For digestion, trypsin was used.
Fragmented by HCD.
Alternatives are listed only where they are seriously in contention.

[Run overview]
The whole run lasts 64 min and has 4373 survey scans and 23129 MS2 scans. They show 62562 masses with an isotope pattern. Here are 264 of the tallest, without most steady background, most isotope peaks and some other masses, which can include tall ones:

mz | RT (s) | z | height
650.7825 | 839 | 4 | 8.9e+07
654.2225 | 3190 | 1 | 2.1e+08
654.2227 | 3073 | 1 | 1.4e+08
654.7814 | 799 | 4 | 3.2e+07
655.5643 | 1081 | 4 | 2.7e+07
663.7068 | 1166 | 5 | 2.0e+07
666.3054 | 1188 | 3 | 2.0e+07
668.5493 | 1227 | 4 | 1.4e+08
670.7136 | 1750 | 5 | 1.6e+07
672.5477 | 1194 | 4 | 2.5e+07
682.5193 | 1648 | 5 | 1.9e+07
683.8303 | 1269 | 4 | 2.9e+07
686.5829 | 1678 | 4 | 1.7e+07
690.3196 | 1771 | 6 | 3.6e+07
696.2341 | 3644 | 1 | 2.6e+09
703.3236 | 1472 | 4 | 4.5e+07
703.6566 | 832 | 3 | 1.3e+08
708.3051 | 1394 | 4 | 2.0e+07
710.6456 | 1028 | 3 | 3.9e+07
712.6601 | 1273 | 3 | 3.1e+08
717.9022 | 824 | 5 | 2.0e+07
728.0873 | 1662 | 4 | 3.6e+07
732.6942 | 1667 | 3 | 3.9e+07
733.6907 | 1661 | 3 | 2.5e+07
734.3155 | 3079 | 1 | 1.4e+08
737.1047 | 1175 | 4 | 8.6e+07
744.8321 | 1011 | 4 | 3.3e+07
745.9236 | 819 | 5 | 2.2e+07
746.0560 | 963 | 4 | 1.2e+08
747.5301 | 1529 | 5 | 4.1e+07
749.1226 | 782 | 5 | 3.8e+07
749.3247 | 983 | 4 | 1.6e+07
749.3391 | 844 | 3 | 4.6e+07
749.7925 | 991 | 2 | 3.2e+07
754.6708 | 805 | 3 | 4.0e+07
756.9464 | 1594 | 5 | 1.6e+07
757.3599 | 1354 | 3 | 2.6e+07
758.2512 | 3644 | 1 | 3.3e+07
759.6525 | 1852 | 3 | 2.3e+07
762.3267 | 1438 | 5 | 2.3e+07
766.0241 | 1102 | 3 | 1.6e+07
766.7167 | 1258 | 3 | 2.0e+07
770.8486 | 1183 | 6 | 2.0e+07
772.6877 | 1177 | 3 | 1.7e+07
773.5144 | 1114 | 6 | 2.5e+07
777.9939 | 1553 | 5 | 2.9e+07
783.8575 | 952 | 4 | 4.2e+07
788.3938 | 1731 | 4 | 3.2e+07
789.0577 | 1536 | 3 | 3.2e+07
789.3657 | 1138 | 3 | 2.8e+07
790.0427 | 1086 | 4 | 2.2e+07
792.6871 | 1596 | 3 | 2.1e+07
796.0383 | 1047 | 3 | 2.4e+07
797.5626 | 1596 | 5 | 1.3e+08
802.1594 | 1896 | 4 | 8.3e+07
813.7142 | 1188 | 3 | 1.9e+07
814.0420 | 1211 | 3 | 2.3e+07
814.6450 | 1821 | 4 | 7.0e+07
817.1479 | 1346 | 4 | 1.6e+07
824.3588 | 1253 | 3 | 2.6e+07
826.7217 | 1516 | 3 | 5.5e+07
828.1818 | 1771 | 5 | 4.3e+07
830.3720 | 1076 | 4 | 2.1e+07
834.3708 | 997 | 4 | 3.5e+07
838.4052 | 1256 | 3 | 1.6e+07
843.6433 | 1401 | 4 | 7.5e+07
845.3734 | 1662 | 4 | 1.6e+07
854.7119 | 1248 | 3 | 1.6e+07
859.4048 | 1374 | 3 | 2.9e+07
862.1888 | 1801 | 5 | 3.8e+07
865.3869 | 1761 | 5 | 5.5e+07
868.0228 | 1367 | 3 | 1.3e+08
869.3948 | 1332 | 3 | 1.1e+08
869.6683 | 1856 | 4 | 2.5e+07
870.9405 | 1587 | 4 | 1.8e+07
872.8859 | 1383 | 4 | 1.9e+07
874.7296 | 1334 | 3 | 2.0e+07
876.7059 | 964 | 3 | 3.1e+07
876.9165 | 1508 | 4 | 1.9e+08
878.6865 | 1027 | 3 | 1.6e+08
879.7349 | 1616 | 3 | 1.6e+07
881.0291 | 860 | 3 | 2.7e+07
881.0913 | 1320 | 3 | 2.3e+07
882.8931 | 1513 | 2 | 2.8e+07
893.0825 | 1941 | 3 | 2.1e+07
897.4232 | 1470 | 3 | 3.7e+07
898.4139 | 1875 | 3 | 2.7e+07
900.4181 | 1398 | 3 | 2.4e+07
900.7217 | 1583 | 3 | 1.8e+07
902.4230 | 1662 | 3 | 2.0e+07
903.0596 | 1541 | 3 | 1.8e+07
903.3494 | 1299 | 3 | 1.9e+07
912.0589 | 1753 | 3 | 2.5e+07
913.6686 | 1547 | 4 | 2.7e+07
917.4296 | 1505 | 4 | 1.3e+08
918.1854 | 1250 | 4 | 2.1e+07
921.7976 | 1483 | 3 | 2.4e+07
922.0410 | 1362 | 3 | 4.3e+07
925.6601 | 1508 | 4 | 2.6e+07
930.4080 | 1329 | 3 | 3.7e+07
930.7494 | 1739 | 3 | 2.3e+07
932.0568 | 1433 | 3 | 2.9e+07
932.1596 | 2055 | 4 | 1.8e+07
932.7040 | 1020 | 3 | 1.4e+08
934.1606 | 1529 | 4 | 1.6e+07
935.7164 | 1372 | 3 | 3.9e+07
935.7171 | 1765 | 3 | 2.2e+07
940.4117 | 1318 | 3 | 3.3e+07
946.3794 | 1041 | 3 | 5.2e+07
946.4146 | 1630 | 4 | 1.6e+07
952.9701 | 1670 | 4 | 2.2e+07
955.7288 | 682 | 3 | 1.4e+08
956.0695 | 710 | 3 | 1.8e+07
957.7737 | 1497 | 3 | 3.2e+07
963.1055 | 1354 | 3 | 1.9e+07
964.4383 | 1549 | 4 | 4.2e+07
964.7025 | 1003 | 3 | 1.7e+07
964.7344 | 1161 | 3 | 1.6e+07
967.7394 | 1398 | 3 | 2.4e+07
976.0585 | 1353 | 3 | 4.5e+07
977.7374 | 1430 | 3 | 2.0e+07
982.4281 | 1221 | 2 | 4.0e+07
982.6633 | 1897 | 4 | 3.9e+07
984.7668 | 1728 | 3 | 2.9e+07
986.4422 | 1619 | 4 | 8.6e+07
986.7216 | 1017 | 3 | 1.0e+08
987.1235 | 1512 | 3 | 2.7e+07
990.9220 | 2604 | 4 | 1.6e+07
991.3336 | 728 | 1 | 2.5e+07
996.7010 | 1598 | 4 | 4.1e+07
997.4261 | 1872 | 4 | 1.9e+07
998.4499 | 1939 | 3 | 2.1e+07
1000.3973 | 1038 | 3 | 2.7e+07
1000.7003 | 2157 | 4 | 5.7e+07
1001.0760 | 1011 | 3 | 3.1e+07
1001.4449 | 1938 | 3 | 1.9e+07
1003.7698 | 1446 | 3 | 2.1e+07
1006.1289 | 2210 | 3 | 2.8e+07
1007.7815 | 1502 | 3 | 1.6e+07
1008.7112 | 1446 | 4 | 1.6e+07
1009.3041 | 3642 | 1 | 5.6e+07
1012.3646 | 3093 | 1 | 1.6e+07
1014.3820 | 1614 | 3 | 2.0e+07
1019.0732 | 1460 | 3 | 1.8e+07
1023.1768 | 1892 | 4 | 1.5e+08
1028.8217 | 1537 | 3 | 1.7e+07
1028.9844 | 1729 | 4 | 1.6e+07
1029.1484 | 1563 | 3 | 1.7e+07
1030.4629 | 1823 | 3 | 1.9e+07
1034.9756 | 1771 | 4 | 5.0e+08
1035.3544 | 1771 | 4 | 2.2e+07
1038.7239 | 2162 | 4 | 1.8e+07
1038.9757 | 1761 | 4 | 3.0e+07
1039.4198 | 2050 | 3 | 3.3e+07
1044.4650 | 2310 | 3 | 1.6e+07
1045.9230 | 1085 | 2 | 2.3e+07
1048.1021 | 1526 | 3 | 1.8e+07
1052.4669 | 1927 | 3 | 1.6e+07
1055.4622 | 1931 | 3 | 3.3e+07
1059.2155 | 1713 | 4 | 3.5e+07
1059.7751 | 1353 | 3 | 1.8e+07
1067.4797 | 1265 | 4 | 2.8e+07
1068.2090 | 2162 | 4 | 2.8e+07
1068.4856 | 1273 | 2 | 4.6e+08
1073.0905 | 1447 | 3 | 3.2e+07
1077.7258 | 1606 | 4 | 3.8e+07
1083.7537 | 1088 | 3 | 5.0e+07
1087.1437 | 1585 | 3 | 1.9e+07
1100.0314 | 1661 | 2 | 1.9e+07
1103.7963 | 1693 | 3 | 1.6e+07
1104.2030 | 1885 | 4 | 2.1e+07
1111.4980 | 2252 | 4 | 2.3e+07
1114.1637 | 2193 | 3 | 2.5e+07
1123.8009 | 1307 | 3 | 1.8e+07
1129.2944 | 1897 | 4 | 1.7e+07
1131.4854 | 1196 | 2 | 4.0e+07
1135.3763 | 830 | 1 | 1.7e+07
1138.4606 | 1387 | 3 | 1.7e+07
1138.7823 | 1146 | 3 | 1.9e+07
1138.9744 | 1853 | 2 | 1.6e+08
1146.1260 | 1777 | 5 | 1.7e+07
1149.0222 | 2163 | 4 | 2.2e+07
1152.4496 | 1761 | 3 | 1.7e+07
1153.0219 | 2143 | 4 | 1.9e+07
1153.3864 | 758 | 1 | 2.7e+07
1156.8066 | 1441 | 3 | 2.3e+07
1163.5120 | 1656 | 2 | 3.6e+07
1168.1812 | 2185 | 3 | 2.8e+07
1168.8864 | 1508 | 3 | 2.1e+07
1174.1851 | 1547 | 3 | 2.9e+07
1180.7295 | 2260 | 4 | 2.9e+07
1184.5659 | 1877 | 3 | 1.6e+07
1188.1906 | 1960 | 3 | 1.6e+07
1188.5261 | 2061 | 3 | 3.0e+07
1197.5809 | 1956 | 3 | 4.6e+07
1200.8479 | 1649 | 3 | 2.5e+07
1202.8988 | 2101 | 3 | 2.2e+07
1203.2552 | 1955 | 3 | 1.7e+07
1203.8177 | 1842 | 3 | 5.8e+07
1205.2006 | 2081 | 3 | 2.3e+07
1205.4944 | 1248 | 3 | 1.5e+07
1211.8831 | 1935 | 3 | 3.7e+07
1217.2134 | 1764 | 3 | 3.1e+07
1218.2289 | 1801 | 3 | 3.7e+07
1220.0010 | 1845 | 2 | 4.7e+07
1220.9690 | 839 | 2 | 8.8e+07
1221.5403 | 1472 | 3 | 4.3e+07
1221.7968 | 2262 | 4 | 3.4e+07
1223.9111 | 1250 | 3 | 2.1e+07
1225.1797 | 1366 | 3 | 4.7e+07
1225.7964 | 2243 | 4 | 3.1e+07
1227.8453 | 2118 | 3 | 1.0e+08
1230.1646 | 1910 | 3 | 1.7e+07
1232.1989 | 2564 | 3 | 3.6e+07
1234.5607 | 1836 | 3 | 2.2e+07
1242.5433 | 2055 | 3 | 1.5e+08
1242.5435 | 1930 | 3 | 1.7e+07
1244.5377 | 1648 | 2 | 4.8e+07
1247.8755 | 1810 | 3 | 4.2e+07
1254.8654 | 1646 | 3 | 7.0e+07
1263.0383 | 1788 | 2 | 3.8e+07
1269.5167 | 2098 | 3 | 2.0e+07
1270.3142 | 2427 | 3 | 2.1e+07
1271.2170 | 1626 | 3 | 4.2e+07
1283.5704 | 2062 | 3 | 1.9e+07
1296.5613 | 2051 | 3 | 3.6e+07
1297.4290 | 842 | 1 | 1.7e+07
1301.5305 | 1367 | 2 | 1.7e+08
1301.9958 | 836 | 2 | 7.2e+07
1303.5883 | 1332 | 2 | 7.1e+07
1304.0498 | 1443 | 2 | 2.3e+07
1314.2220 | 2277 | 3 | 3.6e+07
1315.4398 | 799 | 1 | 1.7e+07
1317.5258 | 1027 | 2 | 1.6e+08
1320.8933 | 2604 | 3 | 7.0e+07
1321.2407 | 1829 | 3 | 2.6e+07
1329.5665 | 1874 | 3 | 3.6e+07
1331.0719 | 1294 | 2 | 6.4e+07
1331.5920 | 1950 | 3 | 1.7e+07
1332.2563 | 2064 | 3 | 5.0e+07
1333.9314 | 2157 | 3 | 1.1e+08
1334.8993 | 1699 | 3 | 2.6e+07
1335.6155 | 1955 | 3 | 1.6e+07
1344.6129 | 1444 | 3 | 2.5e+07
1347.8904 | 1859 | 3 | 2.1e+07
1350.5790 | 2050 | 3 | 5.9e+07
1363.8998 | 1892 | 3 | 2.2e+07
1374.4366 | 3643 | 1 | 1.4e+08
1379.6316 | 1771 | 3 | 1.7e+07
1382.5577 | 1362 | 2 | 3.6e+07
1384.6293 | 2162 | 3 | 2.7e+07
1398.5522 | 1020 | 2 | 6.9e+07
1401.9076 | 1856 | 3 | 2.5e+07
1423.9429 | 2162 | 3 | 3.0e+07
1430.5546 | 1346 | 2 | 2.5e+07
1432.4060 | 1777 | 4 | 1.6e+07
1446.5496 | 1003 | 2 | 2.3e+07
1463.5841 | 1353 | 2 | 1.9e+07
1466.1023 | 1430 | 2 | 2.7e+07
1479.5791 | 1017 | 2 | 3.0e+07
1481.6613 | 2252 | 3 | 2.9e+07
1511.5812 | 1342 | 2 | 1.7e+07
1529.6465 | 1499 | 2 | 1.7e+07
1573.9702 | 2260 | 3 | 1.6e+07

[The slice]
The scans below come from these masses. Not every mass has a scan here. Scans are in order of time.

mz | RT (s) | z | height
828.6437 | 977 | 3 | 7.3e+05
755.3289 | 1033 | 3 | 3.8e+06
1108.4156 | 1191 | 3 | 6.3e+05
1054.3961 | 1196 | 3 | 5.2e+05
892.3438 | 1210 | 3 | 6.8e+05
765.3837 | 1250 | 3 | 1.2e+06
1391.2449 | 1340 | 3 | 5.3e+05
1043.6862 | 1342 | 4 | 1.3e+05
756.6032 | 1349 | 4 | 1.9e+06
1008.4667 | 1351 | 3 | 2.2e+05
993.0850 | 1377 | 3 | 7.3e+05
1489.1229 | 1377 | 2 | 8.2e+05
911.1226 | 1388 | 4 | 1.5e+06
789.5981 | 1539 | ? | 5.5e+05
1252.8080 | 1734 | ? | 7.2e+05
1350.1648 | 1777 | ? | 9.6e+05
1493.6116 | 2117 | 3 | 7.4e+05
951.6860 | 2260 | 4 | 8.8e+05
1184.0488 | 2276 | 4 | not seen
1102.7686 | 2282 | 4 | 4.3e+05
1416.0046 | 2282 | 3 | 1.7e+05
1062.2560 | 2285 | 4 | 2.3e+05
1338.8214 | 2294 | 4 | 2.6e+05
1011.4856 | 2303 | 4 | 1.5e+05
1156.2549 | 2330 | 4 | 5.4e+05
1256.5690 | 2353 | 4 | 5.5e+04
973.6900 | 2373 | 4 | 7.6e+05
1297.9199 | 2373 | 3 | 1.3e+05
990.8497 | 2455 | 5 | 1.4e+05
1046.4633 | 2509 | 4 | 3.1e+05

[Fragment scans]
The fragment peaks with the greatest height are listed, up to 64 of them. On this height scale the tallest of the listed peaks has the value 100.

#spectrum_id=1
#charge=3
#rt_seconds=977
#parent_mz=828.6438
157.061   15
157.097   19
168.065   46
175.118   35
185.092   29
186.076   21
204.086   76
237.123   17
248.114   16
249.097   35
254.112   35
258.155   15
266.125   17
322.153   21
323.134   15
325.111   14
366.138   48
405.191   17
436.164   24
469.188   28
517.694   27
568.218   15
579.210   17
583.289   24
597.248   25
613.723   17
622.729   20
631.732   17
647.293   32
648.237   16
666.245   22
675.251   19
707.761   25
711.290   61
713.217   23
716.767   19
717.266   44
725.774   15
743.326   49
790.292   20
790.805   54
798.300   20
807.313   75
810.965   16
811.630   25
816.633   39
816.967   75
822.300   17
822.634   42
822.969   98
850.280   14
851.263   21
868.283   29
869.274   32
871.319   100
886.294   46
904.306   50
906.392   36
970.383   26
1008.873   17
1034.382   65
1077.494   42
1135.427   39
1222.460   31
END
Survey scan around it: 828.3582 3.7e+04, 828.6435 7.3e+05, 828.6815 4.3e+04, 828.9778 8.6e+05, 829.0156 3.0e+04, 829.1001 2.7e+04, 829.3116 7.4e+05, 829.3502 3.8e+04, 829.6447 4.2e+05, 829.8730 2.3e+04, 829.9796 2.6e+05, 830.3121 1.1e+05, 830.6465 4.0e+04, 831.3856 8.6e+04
Ranked matches: {"QHM[Oxidation]DSDSSPSSSSTYC[Carbamidomethyl]NQMM[Dioxidation]R": 0.55, "QHM[Oxidation]DSDSSPSSSSTYC[Carbamidomethyl]NQM[Dioxidation]MR": 0.35}
Fragments explained for the first candidate: 157.10: SP-CO internal, 175.12: y1, 185.09: SP internal, 248.11: b2-H2O, 249.10: b2-NH3, 266.13: b2, 436.16: y6^2, 469.19: y3, 517.69: y7^2, 568.22: y8^2, 579.21: b11-H2O^2, 597.25: y4, 622.73: b12-H2O^2, 631.73: b12^2, 666.25: b13-H2O^2, 675.25: b13^2, 711.29: y5, 713.22: b6-NH3, 716.77: b14-H2O^2, 725.77: b14^2, 790.81: y13^2, 798.30: b15-H2O^2, 807.31: prec-CH4SO^3, 822.63: prec-H2O^3, 822.97: prec-NH3^3, 871.32: y6, 886.29: b8-H2O, 904.31: b8, 1034.38: y7, 1135.43: y8, 1222.46: y9

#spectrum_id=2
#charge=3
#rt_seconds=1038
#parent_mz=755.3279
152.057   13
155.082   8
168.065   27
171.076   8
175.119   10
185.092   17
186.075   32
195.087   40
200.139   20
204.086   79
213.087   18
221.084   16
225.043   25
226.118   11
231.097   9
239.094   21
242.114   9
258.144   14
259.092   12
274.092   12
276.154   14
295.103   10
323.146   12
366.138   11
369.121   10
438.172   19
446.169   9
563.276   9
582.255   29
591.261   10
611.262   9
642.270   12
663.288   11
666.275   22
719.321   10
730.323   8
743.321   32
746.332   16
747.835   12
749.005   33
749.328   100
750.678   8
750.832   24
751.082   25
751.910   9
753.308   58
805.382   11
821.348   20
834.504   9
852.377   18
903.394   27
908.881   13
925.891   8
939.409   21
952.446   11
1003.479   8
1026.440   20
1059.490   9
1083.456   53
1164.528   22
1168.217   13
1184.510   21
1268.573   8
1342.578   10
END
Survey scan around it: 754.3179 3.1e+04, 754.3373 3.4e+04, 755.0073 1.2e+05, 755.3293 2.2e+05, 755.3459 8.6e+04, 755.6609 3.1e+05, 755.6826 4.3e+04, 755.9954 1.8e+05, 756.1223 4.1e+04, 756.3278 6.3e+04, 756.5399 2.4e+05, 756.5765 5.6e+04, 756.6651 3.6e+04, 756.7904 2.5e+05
Ranked matches: {"GHQDPSQATGTTGSSVSC[Carbamidomethyl]TEEK": 0.99}
Peaks accounted for: 185.09: PS internal, 195.09: b2, 213.09: DP internal, 231.10: TE internal, 258.14: y2-H2O, 259.09: EE internal, 276.15: y2, 323.15: b3, 438.17: b4, 582.26: b12-H2O^2, 591.26: b12^2, 611.26: b13-NH3^2, 663.29: b14^2, 666.28: y5, 749.33: prec-H2O^3, 753.31: y6, 821.35: b8, 852.38: y7, 939.41: y8, 1026.44: y9, 1083.46: y10, 1184.51: y11, 1342.58: y13

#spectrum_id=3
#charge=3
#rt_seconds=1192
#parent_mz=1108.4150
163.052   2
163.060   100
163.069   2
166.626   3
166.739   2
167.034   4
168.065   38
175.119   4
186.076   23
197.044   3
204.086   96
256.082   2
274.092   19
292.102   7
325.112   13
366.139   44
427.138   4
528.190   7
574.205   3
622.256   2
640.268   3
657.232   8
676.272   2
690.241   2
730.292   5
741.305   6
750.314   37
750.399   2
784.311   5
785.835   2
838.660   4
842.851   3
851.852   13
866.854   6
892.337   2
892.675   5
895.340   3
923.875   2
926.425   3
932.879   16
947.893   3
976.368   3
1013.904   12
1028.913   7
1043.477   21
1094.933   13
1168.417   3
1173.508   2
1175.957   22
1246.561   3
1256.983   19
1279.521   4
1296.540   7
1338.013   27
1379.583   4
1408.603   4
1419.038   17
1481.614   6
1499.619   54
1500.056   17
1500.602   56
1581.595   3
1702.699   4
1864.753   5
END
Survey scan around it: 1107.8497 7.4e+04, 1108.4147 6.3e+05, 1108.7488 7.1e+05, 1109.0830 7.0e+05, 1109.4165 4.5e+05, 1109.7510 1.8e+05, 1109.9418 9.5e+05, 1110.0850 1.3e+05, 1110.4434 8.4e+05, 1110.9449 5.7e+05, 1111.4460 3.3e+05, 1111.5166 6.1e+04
Ranked matches: {"EC[Carbamidomethyl]HFFNGTER, glycosylated (about 2027 Da of glycan, composition uncertain)": 0.90}
Peaks accounted for: 168.07: HexNAc-2H2O oxonium, 175.12: y1, 186.08: HexNAc-H2O oxonium, 204.09: HexNAc oxonium, 366.14: HexHexNAc oxonium, 427.14: b3, 528.19: Hex2HexNAc oxonium, 574.21: b4, 622.26: Y3^3, 676.27: Y4^3, 730.29: Y5^3, 750.31: Y1^2, 851.85: Y2^2, 892.34: b7, 932.88: Y3^2, 976.37: b8-NH3, 1013.90: Y4^2, 1094.93: Y5^2, 1296.54: Y0, 1499.62: Y1, 1702.70: Y2, 1864.75: Y3

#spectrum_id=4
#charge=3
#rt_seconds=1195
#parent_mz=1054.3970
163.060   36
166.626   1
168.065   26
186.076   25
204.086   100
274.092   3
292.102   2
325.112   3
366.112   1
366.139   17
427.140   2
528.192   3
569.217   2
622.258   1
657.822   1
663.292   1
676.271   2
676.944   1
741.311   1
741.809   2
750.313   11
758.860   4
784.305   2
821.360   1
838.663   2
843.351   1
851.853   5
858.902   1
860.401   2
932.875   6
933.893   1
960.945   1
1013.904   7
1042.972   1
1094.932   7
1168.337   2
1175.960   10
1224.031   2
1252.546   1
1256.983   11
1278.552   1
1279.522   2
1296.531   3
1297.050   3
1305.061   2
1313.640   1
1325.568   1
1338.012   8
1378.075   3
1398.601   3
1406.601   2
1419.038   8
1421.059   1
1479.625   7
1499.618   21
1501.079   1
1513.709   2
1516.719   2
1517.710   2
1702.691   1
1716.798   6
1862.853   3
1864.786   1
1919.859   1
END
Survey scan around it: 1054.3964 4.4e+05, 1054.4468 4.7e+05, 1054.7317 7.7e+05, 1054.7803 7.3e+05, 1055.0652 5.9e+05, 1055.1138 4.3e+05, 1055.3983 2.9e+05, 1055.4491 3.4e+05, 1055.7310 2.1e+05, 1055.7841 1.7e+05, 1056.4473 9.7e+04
Ranked matches: unassigned

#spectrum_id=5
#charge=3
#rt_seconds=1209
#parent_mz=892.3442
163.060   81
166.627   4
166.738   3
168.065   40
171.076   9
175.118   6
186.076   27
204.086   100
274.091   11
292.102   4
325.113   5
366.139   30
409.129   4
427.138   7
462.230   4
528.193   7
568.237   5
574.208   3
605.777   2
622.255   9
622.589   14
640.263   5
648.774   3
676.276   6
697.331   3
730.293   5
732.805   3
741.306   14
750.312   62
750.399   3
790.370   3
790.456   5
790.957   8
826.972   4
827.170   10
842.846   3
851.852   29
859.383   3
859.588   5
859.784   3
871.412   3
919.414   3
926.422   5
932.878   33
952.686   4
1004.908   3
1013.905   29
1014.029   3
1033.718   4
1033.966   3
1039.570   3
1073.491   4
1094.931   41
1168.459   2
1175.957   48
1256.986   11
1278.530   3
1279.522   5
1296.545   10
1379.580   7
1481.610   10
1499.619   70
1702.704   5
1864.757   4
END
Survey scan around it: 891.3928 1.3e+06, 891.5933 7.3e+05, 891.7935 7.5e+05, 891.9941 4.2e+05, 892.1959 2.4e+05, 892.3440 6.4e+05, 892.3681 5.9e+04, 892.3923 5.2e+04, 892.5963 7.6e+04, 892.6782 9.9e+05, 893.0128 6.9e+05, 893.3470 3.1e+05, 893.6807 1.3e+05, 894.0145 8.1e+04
Ranked matches: {"EC[Carbamidomethyl]HFFNGTER with an N-glycan of about 1378 Da, composition not settled": 0.90}
Peaks accounted for: 168.07: HexNAc-2H2O oxonium, 175.12: y1, 186.08: HexNAc-H2O oxonium, 204.09: HexNAc oxonium, 366.14: HexHexNAc oxonium, 409.13: b3-H2O, 427.14: b3, 462.23: y4, 528.19: Hex2HexNAc oxonium, 568.24: Y2^3, 574.21: b4, 622.26: Y3^3, 622.59: Y3^3 isotope, 648.77: Y0^2, 676.28: Y4^3, 730.29: Y5^3, 750.31: Y1^2, 851.85: Y2^2, 932.88: Y3^2, 1013.91: Y4^2, 1094.93: Y5^2, 1296.55: Y0, 1499.62: Y1, 1702.70: Y2, 1864.76: Y3

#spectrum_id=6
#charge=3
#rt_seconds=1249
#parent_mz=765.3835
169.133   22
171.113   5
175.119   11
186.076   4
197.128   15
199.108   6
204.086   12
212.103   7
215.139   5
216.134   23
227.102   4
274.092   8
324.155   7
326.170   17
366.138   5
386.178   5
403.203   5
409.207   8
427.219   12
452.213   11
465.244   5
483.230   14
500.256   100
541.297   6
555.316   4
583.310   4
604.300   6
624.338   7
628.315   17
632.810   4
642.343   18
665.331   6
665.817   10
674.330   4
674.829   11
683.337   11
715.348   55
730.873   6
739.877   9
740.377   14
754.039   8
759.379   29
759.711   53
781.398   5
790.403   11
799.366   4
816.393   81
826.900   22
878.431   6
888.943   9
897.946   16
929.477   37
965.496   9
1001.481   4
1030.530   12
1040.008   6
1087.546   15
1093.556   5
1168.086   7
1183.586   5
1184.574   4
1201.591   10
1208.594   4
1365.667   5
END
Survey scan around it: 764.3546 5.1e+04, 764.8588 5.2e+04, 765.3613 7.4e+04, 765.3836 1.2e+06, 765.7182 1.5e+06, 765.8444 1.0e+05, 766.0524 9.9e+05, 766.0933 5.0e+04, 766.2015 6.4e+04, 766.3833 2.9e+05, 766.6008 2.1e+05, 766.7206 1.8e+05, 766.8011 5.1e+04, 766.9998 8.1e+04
Ranked matches: {"SKPVETPPEQNGTLTSQPNNR": 0.99}
Peaks accounted for: 169.13: PV-CO internal, 175.12: y1, 197.13: PV internal, 199.11: b2-NH3, 212.10: PN internal, 215.14: TL internal, 216.13: b2, 227.10: PE internal, 324.16: PPE internal, 326.17: PVE internal, 386.18: y3-NH3, 403.20: y3, 427.22: PVET internal, 452.21: PPEQ internal, 465.24: y8^2, 483.23: y4-NH3, 500.26: y4, 541.30: b5, 604.30: b11^2, 624.34: b6-H2O, 628.32: y5, 632.81: b12^2, 642.34: b6, 665.33: y12^2, 674.33: b13-H2O^2, 674.83: b13-NH3^2, 683.34: b13^2, 715.35: y6, 730.87: b14-H2O^2, 739.88: b14^2, 740.38: b14^2 isotope, 759.38: prec-H2O^3, 759.71: prec-NH3^3, 781.40: b15-H2O^2, 790.40: b15^2, 799.37: y7-NH3, 816.39: y7, 826.90: y15^2, 888.94: b17-H2O^2, 897.95: b17^2, 929.48: y8, 965.50: b9, 1030.53: y9, 1040.01: y19^2, 1087.55: y10, 1093.56: b10, 1183.59: y11-H2O, 1184.57: y11-NH3, 1201.59: y11, 1365.67: b13

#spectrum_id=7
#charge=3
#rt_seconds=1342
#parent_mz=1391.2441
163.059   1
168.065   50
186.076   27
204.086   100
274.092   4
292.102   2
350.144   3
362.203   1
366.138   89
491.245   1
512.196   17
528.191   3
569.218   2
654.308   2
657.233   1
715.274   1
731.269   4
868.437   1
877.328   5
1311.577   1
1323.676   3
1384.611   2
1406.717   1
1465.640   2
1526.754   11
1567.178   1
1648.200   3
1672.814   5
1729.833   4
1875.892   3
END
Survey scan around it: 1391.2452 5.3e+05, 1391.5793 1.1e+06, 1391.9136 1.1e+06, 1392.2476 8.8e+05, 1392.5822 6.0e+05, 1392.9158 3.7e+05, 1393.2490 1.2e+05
Ranked matches: {"IVNETLYENTK plus an N-glycan near 2848 Da; its composition is open": 0.90}
Peaks accounted for: 168.07: HexNAc-2H2O oxonium, 186.08: HexNAc-H2O oxonium, 204.09: HexNAc oxonium, 362.20: y3, 366.14: HexHexNAc oxonium, 491.25: y4, 512.20: HexHexNAcFuc oxonium, 528.19: Hex2HexNAc oxonium, 654.31: y5, 868.44: y7, 1323.68: Y0, 1526.75: Y1, 1672.81: Y1+Fuc, 1729.83: Y2, 1875.89: Y2+Fuc

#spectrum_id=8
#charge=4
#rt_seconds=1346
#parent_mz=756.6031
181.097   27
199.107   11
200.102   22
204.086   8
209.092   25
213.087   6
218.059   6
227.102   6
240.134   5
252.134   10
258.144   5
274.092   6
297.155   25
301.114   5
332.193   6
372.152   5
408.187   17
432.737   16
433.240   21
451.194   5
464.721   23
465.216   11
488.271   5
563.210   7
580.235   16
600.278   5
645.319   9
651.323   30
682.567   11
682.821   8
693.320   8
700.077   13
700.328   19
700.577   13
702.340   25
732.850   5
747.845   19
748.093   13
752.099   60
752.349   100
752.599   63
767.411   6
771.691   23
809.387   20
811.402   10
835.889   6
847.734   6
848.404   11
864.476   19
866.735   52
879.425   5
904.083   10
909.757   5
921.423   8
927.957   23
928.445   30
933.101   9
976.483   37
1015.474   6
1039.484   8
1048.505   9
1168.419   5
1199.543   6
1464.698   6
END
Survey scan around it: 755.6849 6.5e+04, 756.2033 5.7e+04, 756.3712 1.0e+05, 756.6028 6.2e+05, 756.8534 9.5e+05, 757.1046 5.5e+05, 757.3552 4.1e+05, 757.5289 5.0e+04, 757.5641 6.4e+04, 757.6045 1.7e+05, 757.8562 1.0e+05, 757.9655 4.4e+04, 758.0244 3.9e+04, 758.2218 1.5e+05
Ranked matches: {"EPAQGDLGC[Carbamidomethyl]GSPPHRPPAPSSPEGPDTGQK": 0.99}
Peaks accounted for: 199.11: a2, 200.10: AQ internal, 209.09: b2-H2O, 213.09: PD internal, 218.06: GC[Carbamidomethyl] internal, 227.10: b2, 258.14: y2-NH3, 297.16: PAQ internal, 301.11: QGD internal, 332.19: y3, 372.15: AQGD internal, 408.19: b4-H2O, 433.24: y4, 464.72: y9^2, 488.27: PPHR internal, 580.24: b6-H2O, 600.28: y12^2, 645.32: y6, 651.32: y19^3, 693.32: b7-H2O, 700.08: y28^4, 700.33: y28^4 isotope, 700.58: y28^4 2nd isotope, 702.34: y7, 732.85: y15^2, 752.10: prec-H2O^4, 752.35: prec-NH3^4, 752.60: prec-NH3^4 isotope, 771.69: y23^3, 809.39: y24^3, 847.73: y25^3, 866.74: y26^3, 879.43: y17^2, 927.96: y18^2, 933.10: y28^3, 976.48: y19^2, 1015.47: y10, 1039.48: b21-H2O^2, 1199.54: y12, 1464.70: y15

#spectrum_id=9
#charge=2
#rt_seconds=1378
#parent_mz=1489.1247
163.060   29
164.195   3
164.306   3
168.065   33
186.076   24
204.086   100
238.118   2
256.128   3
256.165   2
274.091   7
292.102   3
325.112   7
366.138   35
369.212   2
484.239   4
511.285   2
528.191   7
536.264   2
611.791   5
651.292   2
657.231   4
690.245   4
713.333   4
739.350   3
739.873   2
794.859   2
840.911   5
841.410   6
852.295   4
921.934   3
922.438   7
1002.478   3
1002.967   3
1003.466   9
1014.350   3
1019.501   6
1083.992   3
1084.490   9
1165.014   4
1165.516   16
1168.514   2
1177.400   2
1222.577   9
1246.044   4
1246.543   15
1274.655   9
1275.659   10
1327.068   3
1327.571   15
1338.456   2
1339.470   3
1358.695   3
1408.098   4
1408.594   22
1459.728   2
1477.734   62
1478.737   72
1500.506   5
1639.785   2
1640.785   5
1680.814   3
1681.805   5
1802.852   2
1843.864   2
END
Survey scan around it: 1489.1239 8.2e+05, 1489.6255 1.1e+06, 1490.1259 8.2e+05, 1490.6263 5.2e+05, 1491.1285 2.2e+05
Ranked matches: {"AAIPSALDTNSSK carrying about 1703 Da of N-glycan of unsettled composition": 0.90}
Peaks accounted for: 168.07: HexNAc-2H2O oxonium, 186.08: HexNAc-H2O oxonium, 204.09: HexNAc oxonium, 238.12: PSA-H2O internal, 256.13: PSA internal, 256.17: b3, 366.14: HexHexNAc oxonium, 369.21: AIPS internal, 484.24: PSALD internal, 511.29: b6, 528.19: Hex2HexNAc oxonium, 536.26: y5, 651.29: y6, 840.91: Y2^2, 841.41: Y2^2 isotope, 921.93: Y3^2, 922.44: y9, 1002.48: y10-NH3, 1002.97: Y4^2, 1019.50: y10, 1083.99: Y5^2, 1274.66: Y0, 1275.66: Y0 isotope, 1477.73: Y1, 1478.74: Y1 isotope, 1680.81: Y2, 1681.81: Y2 isotope

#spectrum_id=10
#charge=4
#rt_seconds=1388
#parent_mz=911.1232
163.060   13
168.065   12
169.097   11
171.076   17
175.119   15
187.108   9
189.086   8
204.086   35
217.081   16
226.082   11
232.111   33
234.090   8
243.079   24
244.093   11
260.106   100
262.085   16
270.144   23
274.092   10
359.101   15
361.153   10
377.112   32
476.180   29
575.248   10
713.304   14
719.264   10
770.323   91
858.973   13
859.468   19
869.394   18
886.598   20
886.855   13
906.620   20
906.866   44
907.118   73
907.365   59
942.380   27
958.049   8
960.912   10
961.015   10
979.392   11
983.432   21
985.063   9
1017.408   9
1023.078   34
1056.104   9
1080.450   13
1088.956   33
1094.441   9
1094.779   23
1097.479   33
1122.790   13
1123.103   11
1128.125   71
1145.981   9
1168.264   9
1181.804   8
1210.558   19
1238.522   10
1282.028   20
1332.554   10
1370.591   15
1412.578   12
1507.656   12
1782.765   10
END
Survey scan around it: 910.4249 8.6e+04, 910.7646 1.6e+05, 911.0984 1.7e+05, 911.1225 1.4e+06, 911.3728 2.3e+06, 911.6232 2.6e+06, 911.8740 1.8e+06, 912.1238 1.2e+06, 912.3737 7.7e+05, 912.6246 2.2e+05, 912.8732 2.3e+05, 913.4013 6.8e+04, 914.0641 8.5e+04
Ranked matches: {"VC[Carbamidomethyl]TDVNEC[Carbamidomethyl]TSGQNPC[Carbamidomethyl]HSSTHC[Carbamidomethyl]LNNVGSYQC[Carbamidomethyl]R": 0.99}
Peaks accounted for: 171.08: TS-H2O internal, 175.12: y1, 189.09: TS internal, 217.08: TD internal, 226.08: NE-H2O internal, 232.11: y3^2, 234.09: C[Carbamidomethyl]T-CO internal, 244.09: NE internal, 260.11: b2, 262.09: C[Carbamidomethyl]T internal, 359.10: C[Carbamidomethyl]TD-H2O internal, 361.15: b3, 377.11: C[Carbamidomethyl]TD internal, 476.18: b4, 575.25: b5, 713.30: y5, 770.32: y6, 869.39: y7, 906.62: prec-H2O^4, 906.87: prec-NH3^4, 907.12: prec-NH3^4 isotope, 907.37: prec-NH3^4 2nd isotope, 958.05: b25^3, 983.43: y8, 985.06: y25^3, 1023.08: y26^3, 1056.10: y27^3, 1080.45: y9-NH3, 1088.96: y18^2, 1094.44: y28^3, 1094.78: y28^3 isotope, 1097.48: y9, 1128.13: y29^3, 1145.98: y19^2, 1210.56: y10, 1238.52: y21^2, 1282.03: y22^2, 1332.55: y23^2, 1370.59: y11, 1412.58: y24^2, 1507.66: y12, 1782.77: y15

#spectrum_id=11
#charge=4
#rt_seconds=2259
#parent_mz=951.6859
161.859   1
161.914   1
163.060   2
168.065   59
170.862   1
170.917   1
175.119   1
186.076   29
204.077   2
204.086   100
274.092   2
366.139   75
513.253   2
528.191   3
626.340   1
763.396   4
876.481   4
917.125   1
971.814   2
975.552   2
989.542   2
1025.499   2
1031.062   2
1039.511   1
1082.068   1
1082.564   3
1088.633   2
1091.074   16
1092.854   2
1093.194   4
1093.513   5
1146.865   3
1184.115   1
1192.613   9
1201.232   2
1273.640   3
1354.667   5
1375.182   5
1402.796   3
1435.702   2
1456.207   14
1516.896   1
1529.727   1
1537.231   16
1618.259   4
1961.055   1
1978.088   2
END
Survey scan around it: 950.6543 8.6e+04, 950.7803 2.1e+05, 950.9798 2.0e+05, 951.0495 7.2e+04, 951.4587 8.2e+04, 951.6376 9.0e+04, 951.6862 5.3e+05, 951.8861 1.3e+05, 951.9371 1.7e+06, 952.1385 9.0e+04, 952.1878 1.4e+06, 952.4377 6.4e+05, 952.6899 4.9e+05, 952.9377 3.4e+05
Ranked matches: {"NSFN[Glycan:HexNAc5Hex5]ISNLLVLHLSHNR": 0.90}
Peaks accounted for: 168.07: HexNAc-2H2O oxonium, 175.12: y1, 186.08: HexNAc-H2O oxonium, 204.09: HexNAc oxonium, 366.14: HexHexNAc oxonium, 513.25: y4, 528.19: Hex2HexNAc oxonium, 626.34: y5, 763.40: y6, 876.48: y7, 975.55: y8, 989.54: Y0^2, 1088.63: y9, 1091.07: Y1^2, 1192.61: Y2^2, 1273.64: Y3^2, 1354.67: Y4^2, 1402.80: y12, 1435.70: Y5^2

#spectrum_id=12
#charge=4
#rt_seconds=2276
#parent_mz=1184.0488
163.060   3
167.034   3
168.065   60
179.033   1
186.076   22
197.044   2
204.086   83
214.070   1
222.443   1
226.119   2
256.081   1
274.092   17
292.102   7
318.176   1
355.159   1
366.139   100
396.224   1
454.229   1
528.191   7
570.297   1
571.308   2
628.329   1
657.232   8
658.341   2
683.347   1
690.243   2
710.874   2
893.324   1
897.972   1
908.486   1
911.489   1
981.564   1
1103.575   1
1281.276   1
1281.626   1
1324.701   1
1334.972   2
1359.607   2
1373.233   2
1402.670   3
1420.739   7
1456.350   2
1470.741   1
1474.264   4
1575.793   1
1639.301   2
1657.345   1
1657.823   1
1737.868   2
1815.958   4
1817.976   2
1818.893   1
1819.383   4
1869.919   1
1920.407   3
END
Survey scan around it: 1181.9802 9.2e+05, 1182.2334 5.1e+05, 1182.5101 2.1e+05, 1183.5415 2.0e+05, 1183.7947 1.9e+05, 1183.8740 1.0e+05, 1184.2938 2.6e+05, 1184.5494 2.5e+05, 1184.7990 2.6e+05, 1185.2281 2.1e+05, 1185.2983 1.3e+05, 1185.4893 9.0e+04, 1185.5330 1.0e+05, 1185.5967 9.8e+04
Ranked matches: {"IADTNITSIPQGLPPSLTELHLDGNK carrying about 1988 Da of N-glycan of unsettled composition, taking the precursor as the M+1 isotope peak": 0.90}
Peaks accounted for: 168.07: HexNAc-2H2O oxonium, 186.08: HexNAc-H2O oxonium, 204.09: HexNAc oxonium, 226.12: PQ internal, 318.18: y3, 366.14: HexHexNAc oxonium, 396.22: IPQG internal, 454.23: y8-H2O^2, 528.19: Hex2HexNAc oxonium, 628.33: b6, 683.35: y6, 710.87: y13^2, 908.49: y17^2, 911.49: b9-H2O, 1324.70: b13, 1420.74: y13, 1474.26: Y1^2, 1575.79: Y2^2, 1737.87: Y4^2, 1815.96: y17, 1818.89: Y5^2, 1819.38: Y5^2 isotope

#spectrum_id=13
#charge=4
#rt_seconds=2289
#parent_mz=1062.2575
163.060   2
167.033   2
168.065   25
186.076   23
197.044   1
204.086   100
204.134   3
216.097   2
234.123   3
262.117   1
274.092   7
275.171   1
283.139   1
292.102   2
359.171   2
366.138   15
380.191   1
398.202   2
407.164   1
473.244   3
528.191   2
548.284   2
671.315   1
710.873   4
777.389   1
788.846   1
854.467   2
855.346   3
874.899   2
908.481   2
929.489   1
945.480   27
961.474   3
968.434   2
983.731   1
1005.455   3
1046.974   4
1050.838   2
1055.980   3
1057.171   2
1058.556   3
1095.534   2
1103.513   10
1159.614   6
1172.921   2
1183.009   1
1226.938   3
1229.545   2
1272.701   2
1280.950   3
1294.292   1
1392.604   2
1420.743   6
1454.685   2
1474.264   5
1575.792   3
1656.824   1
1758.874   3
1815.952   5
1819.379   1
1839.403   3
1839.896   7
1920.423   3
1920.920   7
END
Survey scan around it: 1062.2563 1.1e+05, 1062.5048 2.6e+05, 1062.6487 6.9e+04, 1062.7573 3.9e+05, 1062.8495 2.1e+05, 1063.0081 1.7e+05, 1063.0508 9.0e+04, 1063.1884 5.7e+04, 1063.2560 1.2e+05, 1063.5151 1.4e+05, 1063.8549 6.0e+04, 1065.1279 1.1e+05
Ranked matches: unassigned

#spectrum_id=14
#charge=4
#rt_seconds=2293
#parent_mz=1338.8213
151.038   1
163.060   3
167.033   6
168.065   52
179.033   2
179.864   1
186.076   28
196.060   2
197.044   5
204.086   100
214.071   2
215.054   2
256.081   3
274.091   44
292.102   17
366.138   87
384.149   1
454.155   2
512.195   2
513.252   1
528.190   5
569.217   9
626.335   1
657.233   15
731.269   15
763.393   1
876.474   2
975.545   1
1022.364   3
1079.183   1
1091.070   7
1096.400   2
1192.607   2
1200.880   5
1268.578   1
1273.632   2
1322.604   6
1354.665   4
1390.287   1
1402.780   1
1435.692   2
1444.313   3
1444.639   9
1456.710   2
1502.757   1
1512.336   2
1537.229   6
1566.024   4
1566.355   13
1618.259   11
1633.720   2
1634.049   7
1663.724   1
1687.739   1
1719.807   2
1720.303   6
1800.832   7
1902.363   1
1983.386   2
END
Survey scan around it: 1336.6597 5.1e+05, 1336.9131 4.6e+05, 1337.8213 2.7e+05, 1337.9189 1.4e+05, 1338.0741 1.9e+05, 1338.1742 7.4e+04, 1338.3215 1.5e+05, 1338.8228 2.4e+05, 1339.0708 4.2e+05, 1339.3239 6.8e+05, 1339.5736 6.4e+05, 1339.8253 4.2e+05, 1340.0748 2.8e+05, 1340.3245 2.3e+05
Ranked matches: {"NSFN[Glycan:HexNAc6Hex7Fuc1NeuAc3]ISNLLVLHLSHNR isolated at M+2": 0.90}
Peaks accounted for: 168.07: HexNAc-2H2O oxonium, 186.08: HexNAc-H2O oxonium, 204.09: HexNAc oxonium, 274.09: NeuAc-H2O oxonium, 292.10: NeuAc oxonium, 366.14: HexHexNAc oxonium, 512.20: HexHexNAcFuc oxonium, 513.25: y4, 528.19: Hex2HexNAc oxonium, 626.34: y5, 657.23: HexHexNAcNeuAc oxonium, 763.39: y6, 876.47: y7, 975.55: y8, 1091.07: Y1^2, 1192.61: Y2^2, 1273.63: Y3^2, 1354.67: Y4^2, 1402.78: y12, 1435.69: Y5^2

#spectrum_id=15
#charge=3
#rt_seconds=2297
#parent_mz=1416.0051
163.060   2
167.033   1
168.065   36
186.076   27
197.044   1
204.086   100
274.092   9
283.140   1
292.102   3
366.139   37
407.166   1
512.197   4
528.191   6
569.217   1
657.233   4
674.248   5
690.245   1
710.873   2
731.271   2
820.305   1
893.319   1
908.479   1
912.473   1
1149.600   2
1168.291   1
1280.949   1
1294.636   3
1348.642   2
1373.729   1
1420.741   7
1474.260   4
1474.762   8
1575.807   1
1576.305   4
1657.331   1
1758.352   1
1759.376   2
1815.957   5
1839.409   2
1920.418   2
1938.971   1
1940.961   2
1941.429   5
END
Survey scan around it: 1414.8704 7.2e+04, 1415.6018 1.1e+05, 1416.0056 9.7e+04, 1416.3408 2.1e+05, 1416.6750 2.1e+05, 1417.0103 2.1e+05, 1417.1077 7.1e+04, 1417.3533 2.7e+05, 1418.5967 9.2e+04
Ranked matches: no reliable match

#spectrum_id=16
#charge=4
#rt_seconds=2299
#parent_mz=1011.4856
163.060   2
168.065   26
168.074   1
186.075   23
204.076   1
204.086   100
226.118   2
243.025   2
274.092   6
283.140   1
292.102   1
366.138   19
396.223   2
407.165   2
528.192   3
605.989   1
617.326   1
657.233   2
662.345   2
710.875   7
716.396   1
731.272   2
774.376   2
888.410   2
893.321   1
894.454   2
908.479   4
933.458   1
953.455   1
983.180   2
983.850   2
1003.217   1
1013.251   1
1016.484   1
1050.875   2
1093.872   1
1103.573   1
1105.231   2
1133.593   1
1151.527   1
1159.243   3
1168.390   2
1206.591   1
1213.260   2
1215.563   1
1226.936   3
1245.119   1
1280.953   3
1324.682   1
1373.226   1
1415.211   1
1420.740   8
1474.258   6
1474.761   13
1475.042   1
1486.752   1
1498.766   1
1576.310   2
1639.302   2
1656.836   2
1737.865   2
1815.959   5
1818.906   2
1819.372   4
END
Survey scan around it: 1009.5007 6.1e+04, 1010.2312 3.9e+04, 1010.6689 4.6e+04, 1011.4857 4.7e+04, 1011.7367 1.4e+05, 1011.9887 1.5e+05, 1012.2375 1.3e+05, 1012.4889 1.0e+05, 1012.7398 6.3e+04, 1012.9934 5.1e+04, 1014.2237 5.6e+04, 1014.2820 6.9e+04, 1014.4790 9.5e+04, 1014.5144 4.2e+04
Ranked matches: unidentified

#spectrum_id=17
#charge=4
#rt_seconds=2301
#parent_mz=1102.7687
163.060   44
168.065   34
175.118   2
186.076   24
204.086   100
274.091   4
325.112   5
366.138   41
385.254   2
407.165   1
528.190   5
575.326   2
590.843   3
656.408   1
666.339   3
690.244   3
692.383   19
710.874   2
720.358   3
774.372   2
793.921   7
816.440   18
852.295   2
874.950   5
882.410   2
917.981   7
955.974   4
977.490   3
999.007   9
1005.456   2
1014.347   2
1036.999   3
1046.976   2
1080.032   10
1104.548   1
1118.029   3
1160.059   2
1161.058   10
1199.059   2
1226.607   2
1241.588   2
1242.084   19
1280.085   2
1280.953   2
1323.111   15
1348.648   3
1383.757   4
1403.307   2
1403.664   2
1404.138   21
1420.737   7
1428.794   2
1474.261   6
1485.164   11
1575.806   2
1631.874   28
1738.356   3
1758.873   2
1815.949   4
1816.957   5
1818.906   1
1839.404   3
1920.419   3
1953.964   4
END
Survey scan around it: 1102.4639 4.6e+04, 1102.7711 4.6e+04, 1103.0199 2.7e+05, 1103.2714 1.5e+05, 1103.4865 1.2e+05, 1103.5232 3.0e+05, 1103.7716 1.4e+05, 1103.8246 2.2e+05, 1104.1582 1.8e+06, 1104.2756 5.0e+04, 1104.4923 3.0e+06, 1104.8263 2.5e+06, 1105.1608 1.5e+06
Ranked matches: unassigned

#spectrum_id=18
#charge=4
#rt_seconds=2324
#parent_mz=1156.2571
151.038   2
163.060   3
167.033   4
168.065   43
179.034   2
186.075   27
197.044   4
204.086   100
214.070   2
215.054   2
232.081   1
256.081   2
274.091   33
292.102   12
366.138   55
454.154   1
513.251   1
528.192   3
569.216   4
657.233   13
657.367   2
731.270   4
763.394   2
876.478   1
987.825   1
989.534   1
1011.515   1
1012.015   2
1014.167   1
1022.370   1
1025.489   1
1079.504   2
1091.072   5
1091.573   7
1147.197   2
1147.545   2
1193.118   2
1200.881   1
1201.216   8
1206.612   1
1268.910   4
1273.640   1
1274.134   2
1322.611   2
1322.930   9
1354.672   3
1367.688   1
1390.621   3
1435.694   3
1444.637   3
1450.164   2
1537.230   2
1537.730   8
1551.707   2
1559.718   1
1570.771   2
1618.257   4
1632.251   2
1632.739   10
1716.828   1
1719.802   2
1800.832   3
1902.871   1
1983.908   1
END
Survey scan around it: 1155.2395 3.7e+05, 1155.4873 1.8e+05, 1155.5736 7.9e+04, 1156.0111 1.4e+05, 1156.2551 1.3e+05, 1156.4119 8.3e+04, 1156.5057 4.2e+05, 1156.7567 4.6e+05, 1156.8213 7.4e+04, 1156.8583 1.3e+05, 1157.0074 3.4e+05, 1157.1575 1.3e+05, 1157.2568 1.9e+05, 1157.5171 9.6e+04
Ranked matches: unidentified

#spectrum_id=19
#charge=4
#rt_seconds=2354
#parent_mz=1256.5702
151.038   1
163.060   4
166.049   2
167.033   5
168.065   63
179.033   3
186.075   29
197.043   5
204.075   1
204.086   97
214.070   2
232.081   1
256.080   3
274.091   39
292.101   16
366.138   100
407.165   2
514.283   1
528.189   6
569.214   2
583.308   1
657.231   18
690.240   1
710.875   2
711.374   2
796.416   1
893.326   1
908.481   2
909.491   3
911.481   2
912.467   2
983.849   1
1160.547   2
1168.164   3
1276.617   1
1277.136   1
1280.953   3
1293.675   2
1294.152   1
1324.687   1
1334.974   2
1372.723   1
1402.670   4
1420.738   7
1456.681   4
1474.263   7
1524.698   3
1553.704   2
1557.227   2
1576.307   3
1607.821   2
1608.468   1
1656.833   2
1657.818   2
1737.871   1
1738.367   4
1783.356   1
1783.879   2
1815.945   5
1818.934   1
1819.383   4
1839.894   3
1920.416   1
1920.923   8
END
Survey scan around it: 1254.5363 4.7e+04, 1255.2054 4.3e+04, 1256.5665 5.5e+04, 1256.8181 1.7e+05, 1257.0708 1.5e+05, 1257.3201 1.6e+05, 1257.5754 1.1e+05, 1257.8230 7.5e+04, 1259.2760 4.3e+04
Ranked matches: not identified

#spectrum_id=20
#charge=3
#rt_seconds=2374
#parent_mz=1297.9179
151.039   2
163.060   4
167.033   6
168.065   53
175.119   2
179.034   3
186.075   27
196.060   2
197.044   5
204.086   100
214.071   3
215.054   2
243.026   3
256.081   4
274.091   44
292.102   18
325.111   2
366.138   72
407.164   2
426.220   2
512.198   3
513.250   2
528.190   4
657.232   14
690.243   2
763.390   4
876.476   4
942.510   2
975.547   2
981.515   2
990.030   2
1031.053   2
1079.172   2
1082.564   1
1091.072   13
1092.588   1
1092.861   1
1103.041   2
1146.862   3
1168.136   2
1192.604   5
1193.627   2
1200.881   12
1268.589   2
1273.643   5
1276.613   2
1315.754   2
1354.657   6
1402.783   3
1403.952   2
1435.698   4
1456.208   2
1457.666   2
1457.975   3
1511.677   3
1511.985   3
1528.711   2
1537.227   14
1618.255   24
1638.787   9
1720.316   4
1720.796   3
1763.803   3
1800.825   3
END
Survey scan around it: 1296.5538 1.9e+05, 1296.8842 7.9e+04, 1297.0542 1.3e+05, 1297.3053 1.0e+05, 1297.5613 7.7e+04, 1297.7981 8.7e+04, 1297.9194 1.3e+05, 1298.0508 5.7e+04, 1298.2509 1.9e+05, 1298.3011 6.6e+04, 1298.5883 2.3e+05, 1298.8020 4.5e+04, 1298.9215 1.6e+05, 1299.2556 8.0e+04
Ranked matches: {"NSFNISNLLVLHLSHNR, glycosylated (about 1914 Da of glycan, composition uncertain)": 0.90}
Peaks accounted for: 168.07: HexNAc-2H2O oxonium, 175.12: y1, 186.08: HexNAc-H2O oxonium, 204.09: HexNAc oxonium, 274.09: NeuAc-H2O oxonium, 292.10: NeuAc oxonium, 366.14: HexHexNAc oxonium, 426.22: y3, 513.25: y4, 528.19: Hex2HexNAc oxonium, 657.23: HexHexNAcNeuAc oxonium, 763.39: y6, 876.48: y7, 975.55: y8, 1091.07: Y1^2, 1192.60: Y2^2, 1273.64: Y3^2, 1315.75: y11, 1354.66: Y4^2, 1402.78: y12, 1435.70: Y5^2

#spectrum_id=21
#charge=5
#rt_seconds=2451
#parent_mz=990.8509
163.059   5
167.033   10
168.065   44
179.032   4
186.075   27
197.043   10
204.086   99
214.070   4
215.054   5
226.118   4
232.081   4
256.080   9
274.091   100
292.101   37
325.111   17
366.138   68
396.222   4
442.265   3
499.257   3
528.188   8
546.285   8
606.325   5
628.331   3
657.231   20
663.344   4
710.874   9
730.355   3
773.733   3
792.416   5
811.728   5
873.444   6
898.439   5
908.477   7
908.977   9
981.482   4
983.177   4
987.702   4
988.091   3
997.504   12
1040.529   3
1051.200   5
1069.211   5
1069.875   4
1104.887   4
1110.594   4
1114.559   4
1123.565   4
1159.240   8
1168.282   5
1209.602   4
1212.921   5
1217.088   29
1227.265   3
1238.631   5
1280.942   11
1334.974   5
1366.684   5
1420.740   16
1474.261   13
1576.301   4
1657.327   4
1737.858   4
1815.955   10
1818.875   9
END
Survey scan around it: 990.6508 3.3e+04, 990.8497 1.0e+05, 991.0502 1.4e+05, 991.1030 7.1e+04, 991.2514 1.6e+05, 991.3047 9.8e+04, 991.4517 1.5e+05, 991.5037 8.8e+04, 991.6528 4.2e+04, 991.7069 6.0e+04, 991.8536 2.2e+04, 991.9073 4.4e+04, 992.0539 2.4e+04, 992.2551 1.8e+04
Ranked matches: no confident match

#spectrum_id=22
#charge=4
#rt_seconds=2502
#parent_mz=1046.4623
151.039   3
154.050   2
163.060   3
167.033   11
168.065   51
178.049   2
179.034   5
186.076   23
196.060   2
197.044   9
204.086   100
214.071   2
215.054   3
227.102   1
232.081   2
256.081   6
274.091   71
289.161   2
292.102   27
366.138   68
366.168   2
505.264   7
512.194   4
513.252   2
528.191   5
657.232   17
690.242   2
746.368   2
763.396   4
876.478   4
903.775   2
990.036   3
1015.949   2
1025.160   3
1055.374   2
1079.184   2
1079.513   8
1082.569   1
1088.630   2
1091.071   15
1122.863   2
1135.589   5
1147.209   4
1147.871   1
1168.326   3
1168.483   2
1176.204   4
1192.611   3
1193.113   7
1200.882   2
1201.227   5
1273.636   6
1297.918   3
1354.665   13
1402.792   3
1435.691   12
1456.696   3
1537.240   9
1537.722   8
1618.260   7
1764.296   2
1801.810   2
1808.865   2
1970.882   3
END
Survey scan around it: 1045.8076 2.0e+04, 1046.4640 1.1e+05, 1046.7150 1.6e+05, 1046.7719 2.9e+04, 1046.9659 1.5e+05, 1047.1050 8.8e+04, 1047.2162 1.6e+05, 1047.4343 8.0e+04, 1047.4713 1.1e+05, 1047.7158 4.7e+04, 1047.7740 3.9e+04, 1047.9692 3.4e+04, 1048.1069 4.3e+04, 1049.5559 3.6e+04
Ranked matches: {"NSFNISNLLVLHLSHNR, glycosylated (about 2205 Da of glycan, composition uncertain)": 0.90}
Peaks accounted for: 168.07: HexNAc-2H2O oxonium, 186.08: HexNAc-H2O oxonium, 204.09: HexNAc oxonium, 274.09: NeuAc-H2O oxonium, 289.16: y2, 292.10: NeuAc oxonium, 366.14: HexHexNAc oxonium, 513.25: y4, 528.19: Hex2HexNAc oxonium, 657.23: HexHexNAcNeuAc oxonium, 746.37: y6-NH3, 763.40: y6, 876.48: y7, 1088.63: y9, 1091.07: Y1^2, 1192.61: Y2^2, 1193.11: Y2^2 isotope, 1273.64: Y3^2, 1354.67: Y4^2, 1402.79: y12, 1435.69: Y5^2

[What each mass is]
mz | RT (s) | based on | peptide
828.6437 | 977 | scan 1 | QHM[Oxidation]DSDSSPSSSSTYC[Carbamidomethyl]NQMM[Dioxidation]R (site uncertain)
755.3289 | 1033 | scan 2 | GHQDPSQATGTTGSSVSC[Carbamidomethyl]TEEK
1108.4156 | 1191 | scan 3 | EC[Carbamidomethyl]HFFNGTER plus an N-glycan near 2027 Da; its composition is open
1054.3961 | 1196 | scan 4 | unassigned
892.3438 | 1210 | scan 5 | EC[Carbamidomethyl]HFFNGTER, glycosylated (about 1378 Da of glycan, composition uncertain)
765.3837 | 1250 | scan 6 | SKPVETPPEQNGTLTSQPNNR
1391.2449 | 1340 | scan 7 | IVNETLYENTK with an N-glycan of about 2848 Da, composition not settled
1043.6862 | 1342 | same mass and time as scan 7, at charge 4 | IVNETLYENTK, glycosylated (about 2848 Da of glycan, composition uncertain)
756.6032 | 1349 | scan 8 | EPAQGDLGC[Carbamidomethyl]GSPPHRPPAPSSPEGPDTGQK
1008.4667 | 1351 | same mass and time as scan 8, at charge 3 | EPAQGDLGC[Carbamidomethyl]GSPPHRPPAPSSPEGPDTGQK
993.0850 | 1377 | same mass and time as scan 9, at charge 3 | AAIPSALDTNSSK with an N-glycan of about 1703 Da, composition not settled
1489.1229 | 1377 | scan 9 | AAIPSALDTNSSK, glycosylated (about 1703 Da of glycan, composition uncertain)
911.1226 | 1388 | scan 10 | VC[Carbamidomethyl]TDVNEC[Carbamidomethyl]TSGQNPC[Carbamidomethyl]HSSTHC[Carbamidomethyl]LNNVGSYQC[Carbamidomethyl]R
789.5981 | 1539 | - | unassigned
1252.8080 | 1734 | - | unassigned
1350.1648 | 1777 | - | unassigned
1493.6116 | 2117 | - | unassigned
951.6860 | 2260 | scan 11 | NSFN[Glycan:HexNAc5Hex5]ISNLLVLHLSHNR
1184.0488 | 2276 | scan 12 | IADTNITSIPQGLPPSLTELHLDGNK plus an N-glycan near 1988 Da; its composition is open, taking the precursor as the M+1 isotope peak
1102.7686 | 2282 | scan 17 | unassigned
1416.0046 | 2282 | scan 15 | unassigned
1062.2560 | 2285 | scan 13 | unassigned
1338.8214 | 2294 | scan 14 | NSFN[Glycan:HexNAc6Hex7Fuc1NeuAc3]ISNLLVLHLSHNR isolated at M+2
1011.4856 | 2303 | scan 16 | unassigned
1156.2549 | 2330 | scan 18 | unassigned
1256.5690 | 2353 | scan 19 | unassigned
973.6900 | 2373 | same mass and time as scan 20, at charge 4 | NSFNISNLLVLHLSHNR carrying about 1914 Da of N-glycan of unsettled composition
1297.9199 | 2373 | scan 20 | NSFNISNLLVLHLSHNR carrying about 1914 Da of N-glycan of unsettled composition
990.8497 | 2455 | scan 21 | unassigned
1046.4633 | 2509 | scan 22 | NSFNISNLLVLHLSHNR, glycosylated (about 2205 Da of glycan, composition uncertain)